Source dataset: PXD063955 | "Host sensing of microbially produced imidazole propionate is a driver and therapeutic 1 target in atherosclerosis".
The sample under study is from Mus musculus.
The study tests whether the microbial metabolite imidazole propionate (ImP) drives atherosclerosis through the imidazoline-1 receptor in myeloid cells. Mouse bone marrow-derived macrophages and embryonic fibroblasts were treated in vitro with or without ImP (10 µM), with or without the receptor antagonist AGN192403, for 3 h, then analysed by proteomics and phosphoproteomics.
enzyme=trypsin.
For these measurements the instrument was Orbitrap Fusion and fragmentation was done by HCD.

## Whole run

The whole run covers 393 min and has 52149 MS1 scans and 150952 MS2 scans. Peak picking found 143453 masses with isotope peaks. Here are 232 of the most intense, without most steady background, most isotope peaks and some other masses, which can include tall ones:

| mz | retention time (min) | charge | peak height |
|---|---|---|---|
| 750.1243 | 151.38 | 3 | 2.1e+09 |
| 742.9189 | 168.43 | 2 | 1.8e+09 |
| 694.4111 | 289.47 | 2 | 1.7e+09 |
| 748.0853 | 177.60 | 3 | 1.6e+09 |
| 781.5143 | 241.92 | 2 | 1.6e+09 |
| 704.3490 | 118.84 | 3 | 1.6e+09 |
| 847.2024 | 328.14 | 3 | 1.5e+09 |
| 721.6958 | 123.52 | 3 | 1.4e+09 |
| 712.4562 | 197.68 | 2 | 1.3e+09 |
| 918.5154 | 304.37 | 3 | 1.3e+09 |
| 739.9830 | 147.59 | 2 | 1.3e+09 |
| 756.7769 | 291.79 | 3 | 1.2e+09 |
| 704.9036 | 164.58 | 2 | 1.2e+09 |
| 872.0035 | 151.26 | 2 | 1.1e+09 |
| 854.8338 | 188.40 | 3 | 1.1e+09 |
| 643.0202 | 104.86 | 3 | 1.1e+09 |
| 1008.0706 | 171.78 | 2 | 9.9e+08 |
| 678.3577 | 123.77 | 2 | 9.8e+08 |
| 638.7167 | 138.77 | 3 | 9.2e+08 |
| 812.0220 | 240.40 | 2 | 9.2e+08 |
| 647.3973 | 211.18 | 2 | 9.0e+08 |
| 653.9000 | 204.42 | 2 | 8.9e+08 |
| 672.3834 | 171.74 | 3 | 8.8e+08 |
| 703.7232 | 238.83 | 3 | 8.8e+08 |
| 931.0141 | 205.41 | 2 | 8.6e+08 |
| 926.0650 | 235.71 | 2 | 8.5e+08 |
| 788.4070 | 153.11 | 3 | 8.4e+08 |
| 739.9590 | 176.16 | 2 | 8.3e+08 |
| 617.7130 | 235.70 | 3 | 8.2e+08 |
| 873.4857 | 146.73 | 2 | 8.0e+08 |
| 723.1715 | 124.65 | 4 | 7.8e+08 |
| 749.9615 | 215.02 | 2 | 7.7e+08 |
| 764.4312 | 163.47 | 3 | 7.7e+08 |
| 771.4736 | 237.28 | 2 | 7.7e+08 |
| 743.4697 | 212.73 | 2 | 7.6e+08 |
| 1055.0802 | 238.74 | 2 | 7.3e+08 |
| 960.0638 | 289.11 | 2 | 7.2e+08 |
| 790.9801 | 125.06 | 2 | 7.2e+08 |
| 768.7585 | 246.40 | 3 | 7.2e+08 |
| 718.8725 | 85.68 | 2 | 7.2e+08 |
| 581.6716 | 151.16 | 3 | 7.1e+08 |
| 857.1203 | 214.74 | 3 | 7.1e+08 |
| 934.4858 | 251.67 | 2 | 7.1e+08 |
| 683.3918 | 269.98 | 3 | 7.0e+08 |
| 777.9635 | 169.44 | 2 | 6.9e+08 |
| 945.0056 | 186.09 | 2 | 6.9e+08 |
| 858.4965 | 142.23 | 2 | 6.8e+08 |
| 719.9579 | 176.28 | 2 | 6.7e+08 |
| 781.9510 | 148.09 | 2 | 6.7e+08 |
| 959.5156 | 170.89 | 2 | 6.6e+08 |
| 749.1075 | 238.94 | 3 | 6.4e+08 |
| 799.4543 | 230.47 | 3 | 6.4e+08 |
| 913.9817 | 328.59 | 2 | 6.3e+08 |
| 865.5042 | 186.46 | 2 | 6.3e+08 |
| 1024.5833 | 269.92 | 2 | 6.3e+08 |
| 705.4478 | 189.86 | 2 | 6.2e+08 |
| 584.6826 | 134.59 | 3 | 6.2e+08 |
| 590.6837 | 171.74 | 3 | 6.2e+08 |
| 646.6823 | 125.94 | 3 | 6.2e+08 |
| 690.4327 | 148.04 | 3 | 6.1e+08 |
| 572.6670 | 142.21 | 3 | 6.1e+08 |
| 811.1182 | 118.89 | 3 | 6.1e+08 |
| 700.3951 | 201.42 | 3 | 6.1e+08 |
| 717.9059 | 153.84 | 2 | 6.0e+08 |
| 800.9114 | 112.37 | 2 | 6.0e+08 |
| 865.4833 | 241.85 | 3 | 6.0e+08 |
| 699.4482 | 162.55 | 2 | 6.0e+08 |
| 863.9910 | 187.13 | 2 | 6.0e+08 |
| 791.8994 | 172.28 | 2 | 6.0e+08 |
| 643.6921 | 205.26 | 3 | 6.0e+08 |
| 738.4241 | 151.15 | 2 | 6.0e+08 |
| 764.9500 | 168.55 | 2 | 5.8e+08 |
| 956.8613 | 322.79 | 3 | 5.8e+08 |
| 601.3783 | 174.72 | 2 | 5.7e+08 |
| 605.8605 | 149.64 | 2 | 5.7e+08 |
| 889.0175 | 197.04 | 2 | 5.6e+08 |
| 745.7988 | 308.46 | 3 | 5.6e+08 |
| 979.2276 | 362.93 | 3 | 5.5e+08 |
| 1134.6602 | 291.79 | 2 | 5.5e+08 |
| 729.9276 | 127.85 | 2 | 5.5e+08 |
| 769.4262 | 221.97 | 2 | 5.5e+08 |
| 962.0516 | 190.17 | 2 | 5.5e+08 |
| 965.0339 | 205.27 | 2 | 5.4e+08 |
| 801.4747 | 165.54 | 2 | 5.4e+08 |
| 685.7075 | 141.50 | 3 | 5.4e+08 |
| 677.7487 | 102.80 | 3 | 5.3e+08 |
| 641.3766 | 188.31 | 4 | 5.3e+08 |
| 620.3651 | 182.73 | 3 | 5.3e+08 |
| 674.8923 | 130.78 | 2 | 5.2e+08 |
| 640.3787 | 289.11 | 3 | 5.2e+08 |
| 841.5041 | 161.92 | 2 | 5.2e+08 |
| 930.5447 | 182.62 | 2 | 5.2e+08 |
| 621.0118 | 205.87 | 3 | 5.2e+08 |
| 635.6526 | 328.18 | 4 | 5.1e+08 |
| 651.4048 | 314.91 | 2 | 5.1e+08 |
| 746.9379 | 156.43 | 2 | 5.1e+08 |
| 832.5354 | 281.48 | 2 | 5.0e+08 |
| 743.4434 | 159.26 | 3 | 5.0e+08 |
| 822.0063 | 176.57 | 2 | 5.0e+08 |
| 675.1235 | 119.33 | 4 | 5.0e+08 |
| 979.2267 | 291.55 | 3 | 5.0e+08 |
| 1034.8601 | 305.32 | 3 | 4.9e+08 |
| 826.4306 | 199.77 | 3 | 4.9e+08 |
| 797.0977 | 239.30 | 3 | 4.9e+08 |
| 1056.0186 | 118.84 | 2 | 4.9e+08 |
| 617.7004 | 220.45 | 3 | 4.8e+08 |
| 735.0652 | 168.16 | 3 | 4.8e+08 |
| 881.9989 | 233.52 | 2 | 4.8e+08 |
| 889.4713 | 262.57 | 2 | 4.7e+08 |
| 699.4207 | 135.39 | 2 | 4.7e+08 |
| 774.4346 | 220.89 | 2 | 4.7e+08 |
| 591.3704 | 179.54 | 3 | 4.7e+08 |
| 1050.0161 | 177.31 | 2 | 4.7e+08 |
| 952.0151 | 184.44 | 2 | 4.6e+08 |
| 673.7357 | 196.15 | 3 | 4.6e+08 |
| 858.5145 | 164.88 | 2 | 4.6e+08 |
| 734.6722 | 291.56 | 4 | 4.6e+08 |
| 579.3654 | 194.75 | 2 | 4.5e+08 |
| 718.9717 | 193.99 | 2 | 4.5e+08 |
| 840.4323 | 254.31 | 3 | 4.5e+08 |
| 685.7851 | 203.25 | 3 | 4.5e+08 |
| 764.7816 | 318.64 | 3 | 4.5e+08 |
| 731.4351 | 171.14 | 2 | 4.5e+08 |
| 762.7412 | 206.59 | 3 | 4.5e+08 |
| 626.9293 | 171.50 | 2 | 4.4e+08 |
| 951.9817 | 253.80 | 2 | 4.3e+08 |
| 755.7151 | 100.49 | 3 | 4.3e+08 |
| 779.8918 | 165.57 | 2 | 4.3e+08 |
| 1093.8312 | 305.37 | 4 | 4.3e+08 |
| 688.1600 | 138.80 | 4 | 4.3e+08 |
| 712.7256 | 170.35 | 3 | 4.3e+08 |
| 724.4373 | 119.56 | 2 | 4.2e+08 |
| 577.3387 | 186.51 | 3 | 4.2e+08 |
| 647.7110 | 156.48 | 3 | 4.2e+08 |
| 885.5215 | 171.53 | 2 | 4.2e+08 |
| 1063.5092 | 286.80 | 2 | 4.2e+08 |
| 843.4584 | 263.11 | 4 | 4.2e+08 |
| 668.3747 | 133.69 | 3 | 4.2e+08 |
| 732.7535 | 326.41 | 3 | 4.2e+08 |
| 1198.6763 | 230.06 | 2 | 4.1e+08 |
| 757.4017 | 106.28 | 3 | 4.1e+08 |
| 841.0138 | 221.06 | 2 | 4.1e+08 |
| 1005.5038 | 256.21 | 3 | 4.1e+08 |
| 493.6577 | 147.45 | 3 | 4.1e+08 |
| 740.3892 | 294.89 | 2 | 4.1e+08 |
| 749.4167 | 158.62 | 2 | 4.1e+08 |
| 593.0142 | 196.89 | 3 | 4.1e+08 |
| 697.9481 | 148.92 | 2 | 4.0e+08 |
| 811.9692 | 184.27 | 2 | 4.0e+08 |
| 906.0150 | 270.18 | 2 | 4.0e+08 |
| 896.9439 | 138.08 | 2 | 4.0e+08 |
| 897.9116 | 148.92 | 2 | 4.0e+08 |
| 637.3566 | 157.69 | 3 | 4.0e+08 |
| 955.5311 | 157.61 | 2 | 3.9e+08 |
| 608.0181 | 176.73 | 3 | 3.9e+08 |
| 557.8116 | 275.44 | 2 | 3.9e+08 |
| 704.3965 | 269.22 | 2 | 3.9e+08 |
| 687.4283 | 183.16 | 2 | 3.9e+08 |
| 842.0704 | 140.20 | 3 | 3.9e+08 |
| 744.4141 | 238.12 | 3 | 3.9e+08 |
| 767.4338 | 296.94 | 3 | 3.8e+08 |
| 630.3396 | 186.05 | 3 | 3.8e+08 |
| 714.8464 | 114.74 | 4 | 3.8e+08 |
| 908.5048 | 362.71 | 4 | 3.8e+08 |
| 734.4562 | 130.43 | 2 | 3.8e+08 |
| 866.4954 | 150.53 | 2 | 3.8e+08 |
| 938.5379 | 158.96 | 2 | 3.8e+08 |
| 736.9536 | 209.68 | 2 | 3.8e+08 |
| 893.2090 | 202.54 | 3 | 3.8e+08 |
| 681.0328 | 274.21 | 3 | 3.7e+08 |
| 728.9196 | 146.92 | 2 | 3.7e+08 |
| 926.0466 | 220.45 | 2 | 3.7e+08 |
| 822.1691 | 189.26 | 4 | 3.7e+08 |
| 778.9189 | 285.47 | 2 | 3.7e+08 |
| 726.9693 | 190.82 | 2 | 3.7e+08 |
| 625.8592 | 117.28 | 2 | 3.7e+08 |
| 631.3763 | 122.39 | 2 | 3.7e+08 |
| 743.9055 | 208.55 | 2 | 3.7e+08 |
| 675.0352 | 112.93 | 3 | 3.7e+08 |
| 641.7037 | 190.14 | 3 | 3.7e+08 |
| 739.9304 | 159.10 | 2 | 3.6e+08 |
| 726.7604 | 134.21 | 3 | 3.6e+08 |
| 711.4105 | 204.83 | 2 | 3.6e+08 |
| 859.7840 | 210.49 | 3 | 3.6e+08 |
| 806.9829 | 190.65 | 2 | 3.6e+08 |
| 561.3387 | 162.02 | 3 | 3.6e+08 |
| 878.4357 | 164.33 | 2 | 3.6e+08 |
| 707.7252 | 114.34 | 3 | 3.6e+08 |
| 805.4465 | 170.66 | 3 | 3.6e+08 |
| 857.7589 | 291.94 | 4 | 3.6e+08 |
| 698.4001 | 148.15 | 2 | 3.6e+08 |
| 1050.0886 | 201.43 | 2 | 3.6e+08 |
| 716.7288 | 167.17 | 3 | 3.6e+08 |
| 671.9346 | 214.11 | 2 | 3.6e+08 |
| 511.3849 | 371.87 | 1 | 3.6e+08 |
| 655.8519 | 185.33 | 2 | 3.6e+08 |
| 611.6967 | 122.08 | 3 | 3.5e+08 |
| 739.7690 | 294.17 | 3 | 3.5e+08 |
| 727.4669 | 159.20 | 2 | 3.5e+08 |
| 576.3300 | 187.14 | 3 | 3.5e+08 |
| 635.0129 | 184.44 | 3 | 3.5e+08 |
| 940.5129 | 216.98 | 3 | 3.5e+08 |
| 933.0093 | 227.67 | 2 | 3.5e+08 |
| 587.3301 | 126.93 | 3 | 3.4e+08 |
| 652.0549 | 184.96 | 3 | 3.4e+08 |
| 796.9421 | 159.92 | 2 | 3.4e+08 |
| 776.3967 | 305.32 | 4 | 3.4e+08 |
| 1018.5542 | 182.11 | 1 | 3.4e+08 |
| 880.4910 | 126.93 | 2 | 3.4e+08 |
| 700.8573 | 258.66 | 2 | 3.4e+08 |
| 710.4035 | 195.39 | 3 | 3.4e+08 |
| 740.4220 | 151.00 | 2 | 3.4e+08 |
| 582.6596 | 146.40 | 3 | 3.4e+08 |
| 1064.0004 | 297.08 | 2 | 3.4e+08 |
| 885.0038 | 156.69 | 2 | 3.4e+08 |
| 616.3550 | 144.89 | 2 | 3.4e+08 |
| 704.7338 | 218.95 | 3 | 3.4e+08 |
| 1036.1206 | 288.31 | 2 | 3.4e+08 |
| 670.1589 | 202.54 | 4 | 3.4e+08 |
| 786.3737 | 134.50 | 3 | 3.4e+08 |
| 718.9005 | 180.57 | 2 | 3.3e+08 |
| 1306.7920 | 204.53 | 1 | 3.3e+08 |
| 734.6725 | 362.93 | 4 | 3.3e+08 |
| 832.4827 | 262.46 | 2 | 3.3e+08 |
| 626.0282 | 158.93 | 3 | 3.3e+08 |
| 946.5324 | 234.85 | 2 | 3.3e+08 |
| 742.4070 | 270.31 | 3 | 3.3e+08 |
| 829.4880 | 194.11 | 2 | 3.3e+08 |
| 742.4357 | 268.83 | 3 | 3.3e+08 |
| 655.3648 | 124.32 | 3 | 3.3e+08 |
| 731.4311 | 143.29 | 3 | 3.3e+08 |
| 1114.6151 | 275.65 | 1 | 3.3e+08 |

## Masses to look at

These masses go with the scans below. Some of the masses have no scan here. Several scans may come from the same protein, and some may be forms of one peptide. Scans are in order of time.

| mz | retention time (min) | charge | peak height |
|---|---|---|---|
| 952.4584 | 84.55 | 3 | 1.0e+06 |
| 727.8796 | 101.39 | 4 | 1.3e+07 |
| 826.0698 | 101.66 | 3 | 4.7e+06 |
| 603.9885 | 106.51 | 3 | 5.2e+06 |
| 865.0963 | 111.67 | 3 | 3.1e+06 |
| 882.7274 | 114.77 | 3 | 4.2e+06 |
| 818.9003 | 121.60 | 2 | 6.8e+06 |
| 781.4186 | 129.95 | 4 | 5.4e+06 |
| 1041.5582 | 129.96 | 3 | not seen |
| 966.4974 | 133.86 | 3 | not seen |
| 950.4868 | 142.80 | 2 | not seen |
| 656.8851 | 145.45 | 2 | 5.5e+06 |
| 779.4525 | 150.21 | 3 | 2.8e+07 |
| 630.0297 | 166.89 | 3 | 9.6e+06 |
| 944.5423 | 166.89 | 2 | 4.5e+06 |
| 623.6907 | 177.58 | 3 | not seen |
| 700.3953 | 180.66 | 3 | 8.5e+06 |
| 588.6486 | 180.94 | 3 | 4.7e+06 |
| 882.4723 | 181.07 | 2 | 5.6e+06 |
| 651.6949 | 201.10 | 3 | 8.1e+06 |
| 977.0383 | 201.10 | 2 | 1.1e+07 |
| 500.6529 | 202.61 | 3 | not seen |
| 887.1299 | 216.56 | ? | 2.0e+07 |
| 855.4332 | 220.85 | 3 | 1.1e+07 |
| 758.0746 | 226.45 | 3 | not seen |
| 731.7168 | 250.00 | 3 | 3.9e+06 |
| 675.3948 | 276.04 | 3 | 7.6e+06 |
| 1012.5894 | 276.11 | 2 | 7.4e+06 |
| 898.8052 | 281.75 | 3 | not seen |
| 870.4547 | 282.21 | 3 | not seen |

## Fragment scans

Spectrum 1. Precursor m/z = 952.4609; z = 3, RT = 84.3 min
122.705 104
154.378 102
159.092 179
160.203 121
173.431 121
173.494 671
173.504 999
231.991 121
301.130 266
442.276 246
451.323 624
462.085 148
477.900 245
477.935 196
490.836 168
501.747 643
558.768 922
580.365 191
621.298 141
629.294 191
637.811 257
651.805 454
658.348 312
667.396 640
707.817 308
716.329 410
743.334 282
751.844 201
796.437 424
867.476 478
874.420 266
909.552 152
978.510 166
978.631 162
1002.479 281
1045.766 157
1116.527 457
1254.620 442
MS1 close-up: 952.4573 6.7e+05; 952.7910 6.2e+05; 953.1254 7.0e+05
Fragment assignments:
451.32,y1 +K(+304.21)
580.37,y2 +E
667.40,y3 +S
796.44,y4 +E
867.48,y5 +A
1254.62,y9
442.28,b1 +(+304.21)-H
658.35,b3 +SE
874.42,b5 +SE
1002.48,b6 +Q
501.75,b6^2
1116.53,b7 +N
558.77,b7^2
651.81,b8^2 +W
716.33,b9^2 +E
751.84,b10^2 +A
978.51,y6-17
707.82,b9-17^2
743.33,b10-17^2
301.13,int NW
159.09,immonium W
Plausible peptides:
1) (+304.21)-HSESEQNWEAVDGSQAESEK(+304.21) | 0.99

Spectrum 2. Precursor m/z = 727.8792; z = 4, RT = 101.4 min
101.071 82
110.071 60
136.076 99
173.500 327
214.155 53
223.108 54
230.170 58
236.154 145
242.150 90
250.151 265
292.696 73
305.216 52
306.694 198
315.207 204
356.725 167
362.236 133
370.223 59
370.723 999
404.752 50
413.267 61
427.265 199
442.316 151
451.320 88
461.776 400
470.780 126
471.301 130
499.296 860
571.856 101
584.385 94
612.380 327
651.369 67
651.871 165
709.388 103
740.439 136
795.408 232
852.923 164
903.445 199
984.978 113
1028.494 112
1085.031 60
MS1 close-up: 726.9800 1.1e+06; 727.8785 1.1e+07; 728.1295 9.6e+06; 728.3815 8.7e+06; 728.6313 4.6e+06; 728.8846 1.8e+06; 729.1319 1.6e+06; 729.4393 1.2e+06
Fragment assignments:
451.32,y1 +K(+304.21)
442.32,y2^2 +K(+304.21)
571.86,y5^2 +GSD
651.87,y6^2 +C(+57.02)
709.39,y7^2 +D
795.41,y9^2 +GD
852.92,y10^2 +D
903.45,y11^2 +T
984.98,y12^2 +Y
1028.49,y13^2 +S
1085.03,y14^2 +L
362.24,b1 +(+304.21)-G
499.30,b2 +H
250.15,b2^2
612.38,b3 +I
306.69,b3^2
740.44,b4 +Q
370.72,b4^2
427.27,b5^2 +L
470.78,b6^2 +S
461.78,b6-18^2
471.30,a2
584.39,a3
214.16,int IQ-28
242.15,int IQ
101.07,immonium Q
110.07,immonium H
136.08,immonium Y
305.22,cleaved tag
Plausible peptides:
1) (+304.21)-GHIQLSYTDGDDC(+57.02)GSDK(+304.21)K(+304.21) | 0.99

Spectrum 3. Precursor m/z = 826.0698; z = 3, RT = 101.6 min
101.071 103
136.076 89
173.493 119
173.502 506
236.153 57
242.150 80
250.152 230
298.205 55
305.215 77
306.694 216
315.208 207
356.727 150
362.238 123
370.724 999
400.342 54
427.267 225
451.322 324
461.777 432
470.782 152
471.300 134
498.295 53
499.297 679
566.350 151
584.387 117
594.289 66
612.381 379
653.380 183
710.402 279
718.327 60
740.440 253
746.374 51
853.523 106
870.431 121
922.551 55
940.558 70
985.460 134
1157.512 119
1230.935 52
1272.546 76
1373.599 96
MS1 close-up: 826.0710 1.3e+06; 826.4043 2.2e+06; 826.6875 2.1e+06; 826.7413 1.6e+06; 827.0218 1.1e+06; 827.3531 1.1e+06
Relative to scan 2, this peptide measures about 432.30 Da lighter. Recurring here: that scan's b2^2, b3, b3^2, b4, b4^2, b5^2, b6^2 and y1.
Fragment assignments:
451.32,y1 +K(+304.21)
566.35,y2 +D
653.38,y3 +S
710.40,y4 +G
870.43,y5 +C(+57.02)
985.46,y6 +D
1157.51,y8 +GD
1272.55,y9 +D
362.24,b1 +(+304.21)-G
499.30,b2 +H
250.15,b2^2
612.38,b3 +I
306.69,b3^2
740.44,b4 +Q
370.72,b4^2
853.52,b5 +L
427.27,b5^2
940.56,b6 +S
470.78,b6^2
746.37,b11^2
922.55,b6-18
461.78,b6-18^2
471.30,a2
584.39,a3
242.15,int IQ
101.07,immonium Q
136.08,immonium Y
305.22,cleaved tag
Plausible peptides:
1) (+304.21)-GHIQLSYTDGDDC(+57.02)GSDK(+304.21) | 0.99

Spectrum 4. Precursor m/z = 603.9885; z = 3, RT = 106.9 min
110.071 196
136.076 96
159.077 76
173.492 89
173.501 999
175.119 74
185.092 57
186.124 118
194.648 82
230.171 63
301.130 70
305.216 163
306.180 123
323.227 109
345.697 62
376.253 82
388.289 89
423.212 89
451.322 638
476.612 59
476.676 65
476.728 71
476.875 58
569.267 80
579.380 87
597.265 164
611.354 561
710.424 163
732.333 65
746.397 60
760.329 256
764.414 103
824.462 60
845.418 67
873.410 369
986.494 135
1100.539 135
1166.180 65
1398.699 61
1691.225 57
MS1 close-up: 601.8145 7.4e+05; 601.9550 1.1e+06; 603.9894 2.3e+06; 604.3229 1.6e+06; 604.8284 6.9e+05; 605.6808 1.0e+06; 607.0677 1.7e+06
Fragment assignments:
451.32,y1 +K(+304.21)
611.35,y2 +C(+57.02)
306.18,y2^2
710.42,y3 +V
824.46,y4 +N
159.08,b2 +TG
597.27,b6
760.33,b7 +Y
873.41,b8 +L
986.49,b9 +I
1100.54,b10 +N
569.27,a6
732.33,a7
845.42,a8
301.13,int HY
110.07,immonium H
136.08,immonium Y
305.22,cleaved tag
Plausible peptides:
1) TGATEHYLINVC(+57.02)K(+304.21) | 0.99

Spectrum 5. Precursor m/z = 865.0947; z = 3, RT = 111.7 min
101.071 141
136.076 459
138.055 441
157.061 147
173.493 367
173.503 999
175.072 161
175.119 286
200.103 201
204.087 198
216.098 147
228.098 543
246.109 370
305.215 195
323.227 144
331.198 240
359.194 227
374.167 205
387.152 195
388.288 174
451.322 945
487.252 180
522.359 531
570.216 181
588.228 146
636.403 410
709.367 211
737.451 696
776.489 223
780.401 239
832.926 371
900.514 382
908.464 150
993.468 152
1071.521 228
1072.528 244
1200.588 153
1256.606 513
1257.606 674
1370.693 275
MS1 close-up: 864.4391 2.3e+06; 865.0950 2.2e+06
Fragment assignments:
451.32,y1 +K(+304.21)
522.36,y2 +A
636.40,y3 +N
737.45,y4 +T
900.51,y5 +Y
175.07,b2 +SS
246.11,b3 +A
374.17,b4 +Q
487.25,b5 +L
993.47,b9
157.06,b2-18
228.10,b3-18
200.10,int AQ
216.10,int TN
387.15,int PSSD
588.23,int PSSDNS
101.07,immonium Q
136.08,immonium Y
305.22,cleaved tag
Plausible peptides:
1) SSAQLQTNYPSSDNSLYTNAK(+304.21) | 0.99

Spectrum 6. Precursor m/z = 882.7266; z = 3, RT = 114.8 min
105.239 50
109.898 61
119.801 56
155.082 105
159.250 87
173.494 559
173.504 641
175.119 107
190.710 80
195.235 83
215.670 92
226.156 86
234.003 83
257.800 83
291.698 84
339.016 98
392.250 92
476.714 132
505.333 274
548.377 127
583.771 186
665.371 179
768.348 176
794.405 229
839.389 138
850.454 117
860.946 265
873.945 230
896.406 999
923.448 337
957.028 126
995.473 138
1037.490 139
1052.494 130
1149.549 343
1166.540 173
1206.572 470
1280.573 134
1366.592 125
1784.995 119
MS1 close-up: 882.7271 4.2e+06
Fragment assignments:
175.12,y1 +R
768.35,y6
839.39,y7 +A
896.41,y8 +G
995.47,y9 +V
1052.49,y10 +G
1149.55,y11 +P
1206.57,y12 +G
1366.59,y13 +C(+57.02)
392.25,b1 +(+304.21)-S
505.33,b2 +I
665.37,b3 +C(+57.02)
794.41,b4 +E
923.45,b5 +E
1037.49,b6 +N
1166.54,b7 +E
1280.57,b8 +N
155.08,int GP
Plausible peptides:
1) (+304.21)-SIC(+57.02)EENENC(+57.02)GPGVGAC(+57.02)FGQTR | 0.99

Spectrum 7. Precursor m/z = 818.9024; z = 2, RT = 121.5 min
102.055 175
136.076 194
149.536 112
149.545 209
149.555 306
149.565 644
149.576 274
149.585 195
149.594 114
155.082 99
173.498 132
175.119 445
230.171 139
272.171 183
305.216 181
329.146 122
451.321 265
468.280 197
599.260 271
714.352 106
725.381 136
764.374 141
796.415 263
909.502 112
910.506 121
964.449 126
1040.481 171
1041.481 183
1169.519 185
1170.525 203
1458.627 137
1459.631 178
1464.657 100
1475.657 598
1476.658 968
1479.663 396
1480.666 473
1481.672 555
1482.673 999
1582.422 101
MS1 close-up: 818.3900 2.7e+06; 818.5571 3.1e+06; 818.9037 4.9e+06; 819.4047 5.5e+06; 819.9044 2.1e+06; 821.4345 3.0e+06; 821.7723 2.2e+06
Fragment assignments:
175.12,y1 +R
599.26,y4 +C(+57.02)YT
1040.48,y8
1169.52,y9 +E
468.28,b1 +(+304.21)-Y
725.38,b3 +EQ
796.42,b4 +A
909.50,b5 +I
102.06,immonium E
136.08,immonium Y
305.22,cleaved tag
910.51,b5 M+1
1041.48,y8 M+1
1170.53,y9 M+1
Plausible peptides:
1) (+304.21)-YEQAIEC(+57.02)YTR | 0.99

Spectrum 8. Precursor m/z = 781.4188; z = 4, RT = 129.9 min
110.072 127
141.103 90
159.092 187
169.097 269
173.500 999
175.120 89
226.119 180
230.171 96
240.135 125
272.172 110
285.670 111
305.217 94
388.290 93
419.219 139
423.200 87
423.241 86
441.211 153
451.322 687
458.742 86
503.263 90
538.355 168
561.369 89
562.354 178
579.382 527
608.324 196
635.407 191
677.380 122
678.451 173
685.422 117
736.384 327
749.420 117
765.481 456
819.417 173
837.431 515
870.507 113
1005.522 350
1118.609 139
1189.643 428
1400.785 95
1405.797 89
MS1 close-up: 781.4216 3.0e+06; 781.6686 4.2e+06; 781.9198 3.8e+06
Fragment assignments:
451.32,y1 +K(+304.21)
579.38,y2 +Q
678.45,y3 +V
765.48,y4 +S
608.32,b3 +(+304.21)-DST
736.38,b4 +Q
837.43,b5 +T
1005.52,b7 +PA
1118.61,b8 +I
1189.64,b9 +A
561.37,y2-18
562.35,y2-17
819.42,b5-18
141.10,int PA-28
169.10,int PA
226.12,int PQ
240.14,int PAA
441.21,int PQSQ
305.22,cleaved tag
Plausible peptides:
1) (+304.21)-DSTQTPAIAPQSQPAATDSSVSVQK(+304.21) | 0.90

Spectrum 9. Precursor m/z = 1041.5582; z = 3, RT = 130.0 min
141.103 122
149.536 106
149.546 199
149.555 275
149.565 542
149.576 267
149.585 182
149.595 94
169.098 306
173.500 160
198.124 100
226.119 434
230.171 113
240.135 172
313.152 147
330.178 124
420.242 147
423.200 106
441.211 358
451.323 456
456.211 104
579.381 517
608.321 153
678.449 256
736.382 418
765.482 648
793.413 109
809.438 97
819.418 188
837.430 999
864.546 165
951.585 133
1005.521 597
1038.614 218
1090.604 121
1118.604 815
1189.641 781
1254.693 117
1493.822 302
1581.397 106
The same neutral mass as scan 8, at another charge and at about the same time. The peaks in common include scan 8's b5, b7, b8, b9, y1, y2, y3 and y4.
Fragment assignments:
451.32,y1 +K(+304.21)
579.38,y2 +Q
678.45,y3 +V
765.48,y4 +S
864.55,y5 +V
951.59,y6 +S
1038.61,y7 +S
1254.69,y9 +TD
1493.82,y12 +PAA
420.24,b1 +(+304.21)-D
608.32,b3 +ST
736.38,b4 +Q
837.43,b5 +T
1005.52,b7 +PA
1118.60,b8 +I
1189.64,b9 +A
819.42,b5-18
809.44,a5
1090.60,a8
141.10,int PA-28
169.10,int PA
198.12,int PQ-28
226.12,int PQ
240.14,int PAA
313.15,int PQS
441.21,int PQSQ
456.21,int PAATD
Plausible peptides:
1) (+304.21)-DSTQTPAIAPQSQPAATDSSVSVQK(+304.21) | 0.99

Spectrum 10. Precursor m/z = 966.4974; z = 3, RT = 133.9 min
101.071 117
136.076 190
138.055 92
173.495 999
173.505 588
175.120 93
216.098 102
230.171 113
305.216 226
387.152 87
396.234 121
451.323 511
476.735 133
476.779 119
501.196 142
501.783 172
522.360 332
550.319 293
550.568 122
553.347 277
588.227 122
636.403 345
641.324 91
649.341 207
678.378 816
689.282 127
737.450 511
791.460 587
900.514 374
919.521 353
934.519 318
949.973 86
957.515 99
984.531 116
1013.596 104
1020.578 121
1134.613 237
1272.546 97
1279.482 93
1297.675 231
Relative to scan 5, this peptide measures about 304.21 Da heavier. Recurring here: scan 5's y1, y2, y3, y4 and y5. Moved by the same mass: that scan's b3 to 550.32, b4 to 678.38, b5 to 791.46, b9 to 1297.68.
Fragment assignments:
451.32,y1 +K(+304.21)
522.36,y2 +A
636.40,y3 +N
737.45,y4 +T
900.51,y5 +Y
1013.60,y6 +L
550.32,b3 +(+304.21)-SSA
678.38,b4 +Q
791.46,b5 +L
919.52,b6 +Q
1020.58,b7 +T
1134.61,b8 +N
1297.68,b9 +Y
216.10,int TN
387.15,int PSSD
501.20,int PSSDN
588.23,int PSSDNS
101.07,immonium Q
136.08,immonium Y
305.22,cleaved tag
Plausible peptides:
1) (+304.21)-SSAQLQTNYPSSDNSLYTNAK(+304.21) | 0.99

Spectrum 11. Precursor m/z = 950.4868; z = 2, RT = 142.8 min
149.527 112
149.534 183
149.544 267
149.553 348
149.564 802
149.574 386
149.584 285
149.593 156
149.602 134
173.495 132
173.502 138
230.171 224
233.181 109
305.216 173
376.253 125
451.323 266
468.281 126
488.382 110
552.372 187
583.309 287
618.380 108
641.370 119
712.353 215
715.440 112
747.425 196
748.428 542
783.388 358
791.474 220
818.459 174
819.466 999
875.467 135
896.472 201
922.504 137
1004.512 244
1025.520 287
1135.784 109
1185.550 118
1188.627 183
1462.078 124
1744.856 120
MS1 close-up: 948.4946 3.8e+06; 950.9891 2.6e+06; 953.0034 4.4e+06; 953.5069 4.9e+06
Fragment assignments:
451.32,y1 +K(+304.21)
552.37,y2 +T
715.44,y3 +Y
875.47,y4 +C(+57.02)
1004.51,y5 +E
1188.63,y7 +AI
468.28,b1 +(+304.21)-Y
583.31,b2 +D
712.35,b3 +E
783.39,b4 +A
896.47,b5 +I
1025.52,b6 +E
1185.55,b7 +C(+57.02)
305.22,cleaved tag
Plausible peptides:
1) (+304.21)-YDEAIEC(+57.02)YTK(+304.21) | 0.99

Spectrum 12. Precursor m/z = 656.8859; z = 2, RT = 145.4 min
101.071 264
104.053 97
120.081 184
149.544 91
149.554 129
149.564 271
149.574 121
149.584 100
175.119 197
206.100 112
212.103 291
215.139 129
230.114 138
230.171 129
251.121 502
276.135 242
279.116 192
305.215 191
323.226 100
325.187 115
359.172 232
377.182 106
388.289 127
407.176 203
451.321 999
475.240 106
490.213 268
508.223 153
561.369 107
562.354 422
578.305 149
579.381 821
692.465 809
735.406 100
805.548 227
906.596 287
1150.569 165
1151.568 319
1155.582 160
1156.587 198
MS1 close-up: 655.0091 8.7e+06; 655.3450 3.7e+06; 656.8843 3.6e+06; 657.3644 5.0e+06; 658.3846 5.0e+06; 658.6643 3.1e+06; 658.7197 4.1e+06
Fragment assignments:
451.32,y1 +K(+304.21)
579.38,y2 +Q
692.47,y3 +I
805.55,y4 +L
906.60,y5 +T
279.12,b2 +MF
407.18,b3 +Q
508.22,b4 +T
561.37,y2-18
562.35,y2-17
490.21,b4-18
251.12,a2
212.10,int QT-18
215.14,int TL
230.11,int QT
276.14,int FQ
359.17,int FQT-18
377.18,int FQT
101.07,immonium Q
104.05,immonium M
120.08,immonium F
305.22,cleaved tag
Plausible peptides:
1) MFQTLIQK(+304.21) | 0.99

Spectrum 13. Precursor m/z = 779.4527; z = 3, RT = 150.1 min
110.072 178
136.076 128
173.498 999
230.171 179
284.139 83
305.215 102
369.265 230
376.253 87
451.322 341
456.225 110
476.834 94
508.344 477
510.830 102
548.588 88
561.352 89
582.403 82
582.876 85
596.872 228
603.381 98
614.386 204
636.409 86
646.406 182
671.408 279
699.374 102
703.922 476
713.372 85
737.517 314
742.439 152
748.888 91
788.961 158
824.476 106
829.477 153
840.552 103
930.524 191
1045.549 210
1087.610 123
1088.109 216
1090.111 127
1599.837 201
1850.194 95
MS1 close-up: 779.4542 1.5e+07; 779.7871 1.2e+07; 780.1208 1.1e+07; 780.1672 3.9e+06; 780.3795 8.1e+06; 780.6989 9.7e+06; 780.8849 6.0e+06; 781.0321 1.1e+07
Fragment assignments:
451.32,y1 +K(+304.21)
508.34,y2 +G
671.41,y3 +Y
742.44,y4 +A
829.48,y5 +S
930.52,y6 +T
1045.55,y7 +D
1599.84,y12
737.52,b1 +(+304.21)-K(+304.21)
369.27,b1^2
510.83,b3^2 +PW
561.35,b4^2 +T
596.87,b5^2 +A
646.41,b6^2 +V
703.92,b7^2 +D
788.96,b9-18^2
824.48,b10-18^2
284.14,int PW
456.23,int PWTA
136.08,immonium Y
305.22,cleaved tag
Plausible peptides:
1) (+304.21)-K(+304.21)PWTAVDTSAYGK(+304.21) | 0.99

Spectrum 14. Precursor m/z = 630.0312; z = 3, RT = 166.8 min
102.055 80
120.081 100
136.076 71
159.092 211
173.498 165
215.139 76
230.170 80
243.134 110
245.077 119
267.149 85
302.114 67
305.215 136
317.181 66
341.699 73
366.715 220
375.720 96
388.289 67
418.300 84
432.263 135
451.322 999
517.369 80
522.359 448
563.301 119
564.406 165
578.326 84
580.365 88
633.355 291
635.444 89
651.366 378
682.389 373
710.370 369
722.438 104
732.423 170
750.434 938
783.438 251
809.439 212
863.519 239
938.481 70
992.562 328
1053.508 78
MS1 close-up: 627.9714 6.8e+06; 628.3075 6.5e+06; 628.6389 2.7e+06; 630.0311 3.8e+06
Fragment assignments:
451.32,y1 +K(+304.21)
522.36,y2 +A
682.39,y3 +C(+57.02)
341.70,y3^2
783.44,y4 +T
651.37,b4
750.43,b5 +V
863.52,b6 +I
992.56,b7 +E
633.36,b4-18
732.42,b5-18
722.44,a5
215.14,int LT
243.13,int IE
102.06,immonium E
305.22,cleaved tag
Plausible peptides:
1) (+304.21)-TASSVIELTC(+57.02)AK(+304.21) | 0.99

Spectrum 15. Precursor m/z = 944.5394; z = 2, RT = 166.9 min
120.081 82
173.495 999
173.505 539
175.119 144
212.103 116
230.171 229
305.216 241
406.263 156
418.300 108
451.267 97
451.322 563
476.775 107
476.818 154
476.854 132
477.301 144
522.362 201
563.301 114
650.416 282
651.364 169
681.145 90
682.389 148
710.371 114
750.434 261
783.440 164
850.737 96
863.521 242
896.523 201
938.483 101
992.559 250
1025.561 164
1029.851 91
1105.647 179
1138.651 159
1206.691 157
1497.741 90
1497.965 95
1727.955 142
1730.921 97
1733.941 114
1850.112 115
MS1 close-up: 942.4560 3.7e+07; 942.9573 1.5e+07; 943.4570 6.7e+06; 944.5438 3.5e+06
Same neutral mass as scan 14, in a different charge state and at about the same time. Shared peaks include that scan's b4, b5, b6, b7, y1, y2, y3 and y4.
Fragment assignments:
451.32,y1 +K(+304.21)
522.36,y2 +A
682.39,y3 +C(+57.02)
783.44,y4 +T
896.52,y5 +L
1025.56,y6 +E
1138.65,y7 +I
406.26,b1 +(+304.21)-T
477.30,b2 +A
651.36,b4 +SS
750.43,b5 +V
863.52,b6 +I
992.56,b7 +E
1105.65,b8 +L
1206.69,b9 +T
305.22,cleaved tag
Plausible peptides:
1) (+304.21)-TASSVIELTC(+57.02)AK(+304.21) | 0.99

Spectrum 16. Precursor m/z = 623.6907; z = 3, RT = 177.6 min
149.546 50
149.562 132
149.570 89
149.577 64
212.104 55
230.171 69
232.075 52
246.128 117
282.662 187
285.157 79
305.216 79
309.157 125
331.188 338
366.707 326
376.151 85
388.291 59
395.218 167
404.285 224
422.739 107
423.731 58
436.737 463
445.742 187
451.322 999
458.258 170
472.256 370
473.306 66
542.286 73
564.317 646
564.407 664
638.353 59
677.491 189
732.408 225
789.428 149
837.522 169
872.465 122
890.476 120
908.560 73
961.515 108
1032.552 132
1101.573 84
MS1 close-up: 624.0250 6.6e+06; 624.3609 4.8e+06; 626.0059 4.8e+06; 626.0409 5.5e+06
Fragment assignments:
451.32,y1 +K(+304.21)
564.41,y2 +L
677.49,y3 +L
837.52,y4 +C(+57.02)
908.56,y5 +A
404.29,b1 +(+304.21)-V
564.32,b2 +C(+57.02)
732.41,b4 +PA
789.43,b5 +G
890.48,b6 +T
961.52,b7 +A
1032.55,b8 +A
872.47,b6-18
232.08,int AC(+57.02)
305.22,cleaved tag
Plausible peptides:
1) (+304.21)-VC(+57.02)PAGTAAC(+57.02)LLK(+304.21) | 0.99

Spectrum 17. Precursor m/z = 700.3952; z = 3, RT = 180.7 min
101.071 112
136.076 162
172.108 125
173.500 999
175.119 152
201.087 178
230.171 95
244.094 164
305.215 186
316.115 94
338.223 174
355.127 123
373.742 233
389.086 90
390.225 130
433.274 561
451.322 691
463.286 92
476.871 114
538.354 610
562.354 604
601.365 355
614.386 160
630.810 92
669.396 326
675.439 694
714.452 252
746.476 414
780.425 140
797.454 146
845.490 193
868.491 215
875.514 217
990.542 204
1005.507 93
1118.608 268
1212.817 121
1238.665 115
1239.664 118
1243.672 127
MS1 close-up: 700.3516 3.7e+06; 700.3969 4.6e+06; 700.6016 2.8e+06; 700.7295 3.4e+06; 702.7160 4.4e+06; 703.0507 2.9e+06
Fragment assignments:
451.32,y1 +K(+304.21)
538.35,y2 +S
669.40,y3 +M
797.45,y4 +Q
868.49,y5 +A
463.29,b2 +(+304.21)-GT
562.35,b3 +V
675.44,b4 +L
746.48,b5 +A
875.51,b6 +E
990.54,b7 +D
1118.61,b8 +Q
780.43,y4-17
390.23,y4-18^2
201.09,int AE
244.09,int DQ
316.12,int AED
101.07,immonium Q
305.22,cleaved tag
Plausible peptides:
1) (+304.21)-GTVLAEDQLAQMSK(+304.21) | 0.99
Probable second peptide in the scan: (+304.21)-QPAIMPGQSYGLEDGSC(+57.02)SYK(+304.21), charge 4, m/z 699.85; its peaks: b3 601.37, y2 614.39, b4 714.45, b5 845.49, y6 1005.51

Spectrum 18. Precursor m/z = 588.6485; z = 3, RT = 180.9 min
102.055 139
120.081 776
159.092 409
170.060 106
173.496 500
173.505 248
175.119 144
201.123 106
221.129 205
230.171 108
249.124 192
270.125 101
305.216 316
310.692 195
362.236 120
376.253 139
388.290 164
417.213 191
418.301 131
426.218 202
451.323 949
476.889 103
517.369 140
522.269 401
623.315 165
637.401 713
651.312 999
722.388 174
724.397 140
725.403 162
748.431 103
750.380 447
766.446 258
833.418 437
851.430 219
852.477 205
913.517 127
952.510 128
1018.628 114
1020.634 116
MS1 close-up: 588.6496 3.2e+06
Fragment assignments:
451.32,y1 +K(+304.21)
637.40,y2 +W
766.45,y3 +E
913.52,y4 +F
362.24,b1 +(+304.21)-G
522.27,b2 +C(+57.02)
651.31,b3 +E
750.38,b4 +V
851.43,b5 +T
310.69,y2-17^2
748.43,y3-18
833.42,b5-18
623.32,a3
722.39,a4
201.12,int VT
221.13,int TF-28
249.12,int TF
102.06,immonium E
120.08,immonium F
159.09,immonium W
305.22,cleaved tag
Plausible peptides:
1) (+304.21)-GC(+57.02)EVTFEWK(+304.21) | 0.99

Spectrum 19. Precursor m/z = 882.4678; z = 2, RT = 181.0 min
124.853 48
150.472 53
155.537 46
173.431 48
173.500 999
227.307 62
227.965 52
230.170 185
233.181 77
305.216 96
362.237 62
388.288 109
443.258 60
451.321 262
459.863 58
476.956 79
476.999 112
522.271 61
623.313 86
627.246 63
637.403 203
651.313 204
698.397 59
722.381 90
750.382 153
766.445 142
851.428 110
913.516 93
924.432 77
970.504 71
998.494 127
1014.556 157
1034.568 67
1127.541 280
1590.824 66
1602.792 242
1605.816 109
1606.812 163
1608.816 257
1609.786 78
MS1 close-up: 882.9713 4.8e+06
Same neutral mass as scan 18, at another charge and at about the same time. Shared peaks include scan 18's b2, b3, b4, b5, y1, y2, y3 and y4.
Fragment assignments:
451.32,y1 +K(+304.21)
637.40,y2 +W
766.45,y3 +E
913.52,y4 +F
1014.56,y5 +T
362.24,b1 +(+304.21)-G
522.27,b2 +C(+57.02)
651.31,b3 +E
750.38,b4 +V
851.43,b5 +T
998.49,b6 +F
1127.54,b7 +E
623.31,a3
722.38,a4
970.50,a6
305.22,cleaved tag
Plausible peptides:
1) (+304.21)-GC(+57.02)EVTFEWK(+304.21) | 0.99

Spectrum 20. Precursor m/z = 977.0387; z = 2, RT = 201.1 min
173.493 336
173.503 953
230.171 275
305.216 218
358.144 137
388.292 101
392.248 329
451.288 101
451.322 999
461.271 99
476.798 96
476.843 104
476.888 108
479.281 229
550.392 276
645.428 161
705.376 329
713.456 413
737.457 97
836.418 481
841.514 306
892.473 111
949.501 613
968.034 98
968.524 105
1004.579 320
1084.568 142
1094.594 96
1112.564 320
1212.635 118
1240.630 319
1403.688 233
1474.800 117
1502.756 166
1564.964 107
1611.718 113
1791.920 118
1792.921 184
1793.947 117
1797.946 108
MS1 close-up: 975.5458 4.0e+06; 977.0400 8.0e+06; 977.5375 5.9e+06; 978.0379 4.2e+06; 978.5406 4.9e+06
Fragment assignments:
451.32,y1 +K(+304.21)
550.39,y2 +V
713.46,y3 +Y
841.51,y4 +Q
1004.58,y5 +Y
1474.80,y9
392.25,b1 +(+304.21)-S
479.28,b2 +S
705.38,b4 +PE
836.42,b5 +M
949.50,b6 +L
1112.56,b7 +Y
1240.63,b8 +Q
1403.69,b9 +Y
1502.76,b10 +V
461.27,b2-18
451.29,a2
1084.57,a7
1212.64,a8
968.03,precursor-18^2
968.52,precursor-17^2
358.14,int PEM
305.22,cleaved tag
Plausible peptides:
1) (+304.21)-SSPEMLYQYVK(+304.21) | 0.99

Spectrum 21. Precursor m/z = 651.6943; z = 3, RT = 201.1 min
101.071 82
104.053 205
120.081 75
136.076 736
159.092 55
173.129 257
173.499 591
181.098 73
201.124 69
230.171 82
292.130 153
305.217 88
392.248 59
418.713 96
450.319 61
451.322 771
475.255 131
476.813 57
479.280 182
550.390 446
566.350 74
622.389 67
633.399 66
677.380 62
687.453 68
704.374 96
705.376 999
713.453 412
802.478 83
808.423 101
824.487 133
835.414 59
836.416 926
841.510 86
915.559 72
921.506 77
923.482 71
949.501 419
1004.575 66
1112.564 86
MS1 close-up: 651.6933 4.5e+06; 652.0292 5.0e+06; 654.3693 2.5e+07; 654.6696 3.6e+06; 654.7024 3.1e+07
Same neutral mass as scan 20, at another charge and at about the same time. Shared peaks include that scan's b5, b6, b7, y1, y2, y3, y4 and y5.
Fragment assignments:
451.32,y1 +K(+304.21)
550.39,y2 +V
713.45,y3 +Y
841.51,y4 +Q
1004.58,y5 +Y
392.25,b1 +(+304.21)-S
479.28,b2 +S
705.38,b4 +PE
836.42,b5 +M
949.50,b6 +L
1112.56,b7 +Y
824.49,y4-17
677.38,a4
808.42,a5
921.51,a6
292.13,int YQ
101.07,immonium Q
104.05,immonium M
136.08,immonium Y
305.22,cleaved tag
Plausible peptides:
1) (+304.21)-SSPEMLYQYVK(+304.21) | 0.99

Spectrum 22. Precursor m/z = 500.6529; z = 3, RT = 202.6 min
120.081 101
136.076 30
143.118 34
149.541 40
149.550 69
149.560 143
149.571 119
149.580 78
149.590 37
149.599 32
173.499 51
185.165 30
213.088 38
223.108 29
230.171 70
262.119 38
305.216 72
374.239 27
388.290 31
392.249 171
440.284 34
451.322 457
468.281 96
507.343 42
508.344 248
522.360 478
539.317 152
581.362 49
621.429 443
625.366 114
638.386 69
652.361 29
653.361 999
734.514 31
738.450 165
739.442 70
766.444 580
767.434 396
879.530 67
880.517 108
Fragment assignments:
451.32,y1 +K(+304.21)
522.36,y2 +A
621.43,y3 +V
734.51,y4 +I
392.25,b1 +(+304.21)-S
539.32,b2 +F
653.36,b3 +N
766.44,b4 +L
879.53,b5 +I
625.37,a3
738.45,a4
262.12,int FN
120.08,immonium F
305.22,cleaved tag
Plausible peptides:
1) (+304.21)-SFNLIVAK(+304.21) | 0.99

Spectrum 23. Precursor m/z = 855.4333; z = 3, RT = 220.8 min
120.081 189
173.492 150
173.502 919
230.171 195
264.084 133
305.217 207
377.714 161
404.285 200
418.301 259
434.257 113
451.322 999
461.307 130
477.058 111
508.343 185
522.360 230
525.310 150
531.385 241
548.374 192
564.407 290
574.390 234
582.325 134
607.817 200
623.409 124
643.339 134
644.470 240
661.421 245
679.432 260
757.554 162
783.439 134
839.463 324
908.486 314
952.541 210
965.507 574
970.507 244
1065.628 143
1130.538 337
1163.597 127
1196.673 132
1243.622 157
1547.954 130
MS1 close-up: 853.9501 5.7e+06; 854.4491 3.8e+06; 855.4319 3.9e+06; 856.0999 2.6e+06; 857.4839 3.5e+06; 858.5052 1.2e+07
Fragment assignments:
451.32,y1 +K(+304.21)
564.41,y2 +L
679.43,y3 +D
839.46,y4 +C(+57.02)
970.51,y5 +M
1130.54,y6 +C(+57.02)
1243.62,y7 +I
404.29,b1 +(+304.21)-V
461.31,b2 +G
574.39,b3 +I
661.42,b4 +S
908.49,b6 +SC(+57.02)
965.51,b7 +G
305.22,cleaved tag
Plausible peptides:
1) (+304.21)-VGISSC(+57.02)GPTSAIC(+57.02)MC(+57.02)DLK(+304.21) | 0.99

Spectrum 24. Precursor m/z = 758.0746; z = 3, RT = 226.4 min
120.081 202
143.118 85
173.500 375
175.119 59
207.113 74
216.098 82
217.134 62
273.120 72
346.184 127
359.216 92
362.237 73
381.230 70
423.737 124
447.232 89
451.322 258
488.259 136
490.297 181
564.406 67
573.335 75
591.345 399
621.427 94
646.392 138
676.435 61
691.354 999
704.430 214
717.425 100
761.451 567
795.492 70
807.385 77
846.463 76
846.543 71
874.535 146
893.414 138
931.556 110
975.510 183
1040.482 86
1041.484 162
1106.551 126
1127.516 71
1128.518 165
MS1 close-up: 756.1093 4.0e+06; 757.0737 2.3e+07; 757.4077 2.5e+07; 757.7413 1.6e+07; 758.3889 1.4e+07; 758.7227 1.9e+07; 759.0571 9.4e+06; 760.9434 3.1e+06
Fragment assignments:
175.12,y1 +R
490.30,b2 +(+304.21)-QG
646.39,b4 +GV
717.43,b5 +A
846.46,b6 +E
975.51,b7 +E
120.08,immonium F
Plausible peptides:
1) (+304.21)-QGGVAEENLPPIRNGNFR | 0.90
Probable second peptide in the scan: (+304.21)-GQTLGLGNTSFSDPFTGGGR, charge 3, m/z 758.39; its peaks: y4 346.18, y5 447.23, b3 591.35, y7 691.35, b4 704.43, b5 761.45, b6 874.54, y9 893.41, b7 931.56, y10 1040.48, y11 1127.52

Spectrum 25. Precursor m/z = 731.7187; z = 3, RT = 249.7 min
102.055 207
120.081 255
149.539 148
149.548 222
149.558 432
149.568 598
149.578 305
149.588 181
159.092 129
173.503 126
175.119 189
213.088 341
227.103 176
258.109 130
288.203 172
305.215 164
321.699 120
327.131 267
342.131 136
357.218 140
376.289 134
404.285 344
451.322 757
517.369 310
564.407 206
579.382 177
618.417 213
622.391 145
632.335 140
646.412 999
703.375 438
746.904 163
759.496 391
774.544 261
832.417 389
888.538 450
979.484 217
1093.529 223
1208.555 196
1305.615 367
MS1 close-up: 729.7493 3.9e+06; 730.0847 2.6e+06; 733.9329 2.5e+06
Fragment assignments:
175.12,y1 +R
288.20,y2 +L
632.34,y5 +TNE
703.38,y6 +A
832.42,y7 +E
979.48,y8 +F
1093.53,y9 +N
1208.56,y10 +D
1305.62,y11 +P
404.29,b1 +(+304.21)-V
517.37,b2 +L
646.41,b3 +E
759.50,b4 +L
888.54,b5 +E
376.29,a1
618.42,a3
213.09,int PD
227.10,int EP
327.13,int PDN
342.13,int EPD
102.06,immonium E
120.08,immonium F
305.22,cleaved tag
Plausible peptides:
1) (+304.21)-VLELEPDNFEATNELR | 0.99

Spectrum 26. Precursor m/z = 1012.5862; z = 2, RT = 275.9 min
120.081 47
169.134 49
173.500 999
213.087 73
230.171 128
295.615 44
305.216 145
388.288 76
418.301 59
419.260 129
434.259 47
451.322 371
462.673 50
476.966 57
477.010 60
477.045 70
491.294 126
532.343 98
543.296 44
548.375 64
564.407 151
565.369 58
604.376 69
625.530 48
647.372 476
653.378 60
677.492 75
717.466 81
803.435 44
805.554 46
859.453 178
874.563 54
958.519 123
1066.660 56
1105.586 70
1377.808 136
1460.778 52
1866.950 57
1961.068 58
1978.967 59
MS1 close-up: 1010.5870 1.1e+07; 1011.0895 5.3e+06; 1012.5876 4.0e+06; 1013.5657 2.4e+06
Fragment assignments:
451.32,y1 +K(+304.21)
564.41,y2 +I
677.49,y3 +I
805.55,y4 +Q
1066.66,y6 +FN
1377.81,y9 +PDV
419.26,b1 +(+304.21)-N
532.34,b2 +L
647.37,b3 +D
859.45,b5 +PD
958.52,b6 +V
1105.59,b7 +F
1460.78,b10 +NQI
213.09,int DP
120.08,immonium F
305.22,cleaved tag
Plausible peptides:
1) (+304.21)-NLDPDVFNQIIK(+304.21) | 0.99

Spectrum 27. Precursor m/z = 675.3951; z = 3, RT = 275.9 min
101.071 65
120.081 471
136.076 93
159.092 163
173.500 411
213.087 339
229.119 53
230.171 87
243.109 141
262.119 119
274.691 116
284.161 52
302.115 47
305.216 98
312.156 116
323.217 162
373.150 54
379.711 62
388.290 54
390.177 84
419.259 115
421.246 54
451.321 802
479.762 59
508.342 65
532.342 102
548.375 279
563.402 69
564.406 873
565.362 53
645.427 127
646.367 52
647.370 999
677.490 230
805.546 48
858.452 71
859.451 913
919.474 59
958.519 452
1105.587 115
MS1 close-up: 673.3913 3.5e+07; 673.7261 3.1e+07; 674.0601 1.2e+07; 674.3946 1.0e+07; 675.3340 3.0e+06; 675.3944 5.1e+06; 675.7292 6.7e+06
The same neutral mass as scan 26, at another charge and at about the same time. Recurring here: scan 26's b3, b5, b6, b7, y1, y2, y3 and y4.
Fragment assignments:
451.32,y1 +K(+304.21)
564.41,y2 +I
677.49,y3 +I
805.55,y4 +Q
419.26,b1 +(+304.21)-N
532.34,b2 +L
647.37,b3 +D
859.45,b5 +PD
958.52,b6 +V
1105.59,b7 +F
213.09,int DP
229.12,int LD
243.11,int NQ
262.12,int FN
312.16,int PDV
390.18,int FNQ
101.07,immonium Q
120.08,immonium F
305.22,cleaved tag
Plausible peptides:
1) (+304.21)-NLDPDVFNQIIK(+304.21) | 0.99

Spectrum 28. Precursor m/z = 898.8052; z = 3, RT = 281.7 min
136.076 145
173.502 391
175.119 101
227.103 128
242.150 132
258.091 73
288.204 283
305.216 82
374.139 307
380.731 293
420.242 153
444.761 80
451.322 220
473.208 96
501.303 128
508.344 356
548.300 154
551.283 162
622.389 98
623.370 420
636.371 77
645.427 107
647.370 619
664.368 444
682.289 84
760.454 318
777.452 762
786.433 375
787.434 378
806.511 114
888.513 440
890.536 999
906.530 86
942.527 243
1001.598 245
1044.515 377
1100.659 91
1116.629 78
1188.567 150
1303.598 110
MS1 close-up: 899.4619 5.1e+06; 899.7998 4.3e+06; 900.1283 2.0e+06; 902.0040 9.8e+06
Fragment assignments:
175.12,y1 +R
288.20,y2 +L
787.43,y7
1044.52,y9 +PC(+57.02)
1188.57,y11 +GS
420.24,b1 +(+304.21)-D
548.30,b2 +Q
647.37,b3 +V
760.45,b4 +L
888.51,b5 +Q
1001.60,b6 +L
1100.66,b7 +V
136.08,immonium Y
305.22,cleaved tag
Plausible peptides:
1) (+304.21)-DQVLQLVYENGSPC(+57.02)PSLSDLR | 0.90

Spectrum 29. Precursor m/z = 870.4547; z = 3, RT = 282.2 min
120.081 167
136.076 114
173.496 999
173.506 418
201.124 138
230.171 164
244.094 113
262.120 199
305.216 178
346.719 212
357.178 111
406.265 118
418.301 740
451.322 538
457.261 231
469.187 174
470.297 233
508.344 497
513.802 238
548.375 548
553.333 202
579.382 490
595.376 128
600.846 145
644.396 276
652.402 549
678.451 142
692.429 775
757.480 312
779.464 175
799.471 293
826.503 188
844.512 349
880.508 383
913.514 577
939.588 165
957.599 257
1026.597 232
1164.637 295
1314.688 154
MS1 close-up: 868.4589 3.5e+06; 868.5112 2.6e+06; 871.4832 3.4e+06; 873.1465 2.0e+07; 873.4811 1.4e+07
Fragment assignments:
451.32,y1 +K(+304.21)
508.34,y2 +G
579.38,y3 +A
678.45,y4 +V
1164.64,y9
406.27,b1 +(+304.21)-T
553.33,b2 +F
652.40,b3 +V
799.47,b4 +F
913.51,b5 +N
1026.60,b6 +I
1314.69,b9 +C(+57.02)GA
120.08,immonium F
305.22,cleaved tag
Plausible peptides:
1) (+304.21)-TFVFNIC(+57.02)GAMPAC(+57.02)GTVAGK(+304.21) | 0.99

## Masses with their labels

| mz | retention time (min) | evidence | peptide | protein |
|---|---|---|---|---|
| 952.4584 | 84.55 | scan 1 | (+304.21)-HSESEQNWEAVDGSQAESEK(+304.21) | Igf2r |
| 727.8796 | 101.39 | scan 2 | (+304.21)-GHIQLSYTDGDDC(+57.02)GSDK(+304.21)K(+304.21) | Igf2r |
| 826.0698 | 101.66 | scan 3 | (+304.21)-GHIQLSYTDGDDC(+57.02)GSDK(+304.21) | Igf2r |
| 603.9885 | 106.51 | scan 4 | TGATEHYLINVC(+57.02)K(+304.21) | Igf2r |
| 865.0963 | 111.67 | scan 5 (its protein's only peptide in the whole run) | SSAQLQTNYPSSDNSLYTNAK(+304.21) | Max (rests on one peptide) |
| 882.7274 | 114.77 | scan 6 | (+304.21)-SIC(+57.02)EENENC(+57.02)GPGVGAC(+57.02)FGQTR | Igf2r |
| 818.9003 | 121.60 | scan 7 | (+304.21)-YEQAIEC(+57.02)YTR | Rpap3 |
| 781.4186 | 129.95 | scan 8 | (+304.21)-DSTQTPAIAPQSQPAATDSSVSVQK(+304.21) | Cpt2 |
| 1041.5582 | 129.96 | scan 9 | (+304.21)-DSTQTPAIAPQSQPAATDSSVSVQK(+304.21) | Cpt2 |
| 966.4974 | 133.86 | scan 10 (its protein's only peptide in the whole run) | (+304.21)-SSAQLQTNYPSSDNSLYTNAK(+304.21) | Max (rests on one peptide) |
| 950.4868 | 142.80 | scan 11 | (+304.21)-YDEAIEC(+57.02)YTK(+304.21) | Rpap3 |
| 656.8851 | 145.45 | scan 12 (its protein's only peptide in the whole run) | MFQTLIQK(+304.21) | Atp5mj (rests on one peptide) |
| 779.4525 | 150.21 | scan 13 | (+304.21)-K(+304.21)PWTAVDTSAYGK(+304.21) | Igf2r |
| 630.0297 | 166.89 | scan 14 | (+304.21)-TASSVIELTC(+57.02)AK(+304.21) | Igf2r |
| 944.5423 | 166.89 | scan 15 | (+304.21)-TASSVIELTC(+57.02)AK(+304.21) | Igf2r |
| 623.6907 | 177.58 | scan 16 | (+304.21)-VC(+57.02)PAGTAAC(+57.02)LLK(+304.21) | Igf2r |
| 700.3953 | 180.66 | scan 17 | (+304.21)-GTVLAEDQLAQMSK(+304.21) | Snf8 |
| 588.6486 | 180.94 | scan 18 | (+304.21)-GC(+57.02)EVTFEWK(+304.21) | Igf2r |
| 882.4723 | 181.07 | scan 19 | (+304.21)-GC(+57.02)EVTFEWK(+304.21) | Igf2r |
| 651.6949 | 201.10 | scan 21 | (+304.21)-SSPEMLYQYVK(+304.21) | Rpap3 |
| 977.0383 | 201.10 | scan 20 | (+304.21)-SSPEMLYQYVK(+304.21) | Rpap3 |
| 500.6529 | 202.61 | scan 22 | (+304.21)-SFNLIVAK(+304.21) | Cpt2 |
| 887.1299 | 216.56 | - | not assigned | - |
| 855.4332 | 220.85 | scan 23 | (+304.21)-VGISSC(+57.02)GPTSAIC(+57.02)MC(+57.02)DLK(+304.21) | Igf2r |
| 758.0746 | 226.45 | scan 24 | (+304.21)-QGGVAEENLPPIRNGNFR | Rpap3 |
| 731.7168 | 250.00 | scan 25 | (+304.21)-VLELEPDNFEATNELR | Rpap3 |
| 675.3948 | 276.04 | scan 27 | (+304.21)-NLDPDVFNQIIK(+304.21) | Rpap3 |
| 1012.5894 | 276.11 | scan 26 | (+304.21)-NLDPDVFNQIIK(+304.21) | Rpap3 |
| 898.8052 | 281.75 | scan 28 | (+304.21)-DQVLQLVYENGSPC(+57.02)PSLSDLR | Igf2r |
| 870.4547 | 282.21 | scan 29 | (+304.21)-TFVFNIC(+57.02)GAMPAC(+57.02)GTVAGK(+304.21) | Igf2r |

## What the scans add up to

- Scans 1, 2, 3, 4, 6, 13, 14, 15, 16, 18, 19, 23, 28 and 29: 12 peptides of Cation-independent mannose-6-phosphate receptor (Igf2r, Q07113). These scans cover residues 67-84, 222-233, 487-506, 554-571, 958-976, 1097-1109, 1390-1402, 1544-1564, 1578-1598, 1967-1975 and 2080-2091 of its 2483 residues.
- Scans 7, 11, 20, 21, 24, 25, 26 and 27: 6 peptides of RNA polymerase II-associated protein 3 (Rpap3, Q9D706). These scans cover residues 45-62, 150-159, 228-243, 300-309, 556-566 and 580-591 of its 660 residues.
- Scans 8, 9 and 22: 2 peptides of Carnitine O-palmitoyltransferase 2, mitochondrial (Cpt2, P52825). These scans cover residues 355-362 and 390-414 of its 658 residues.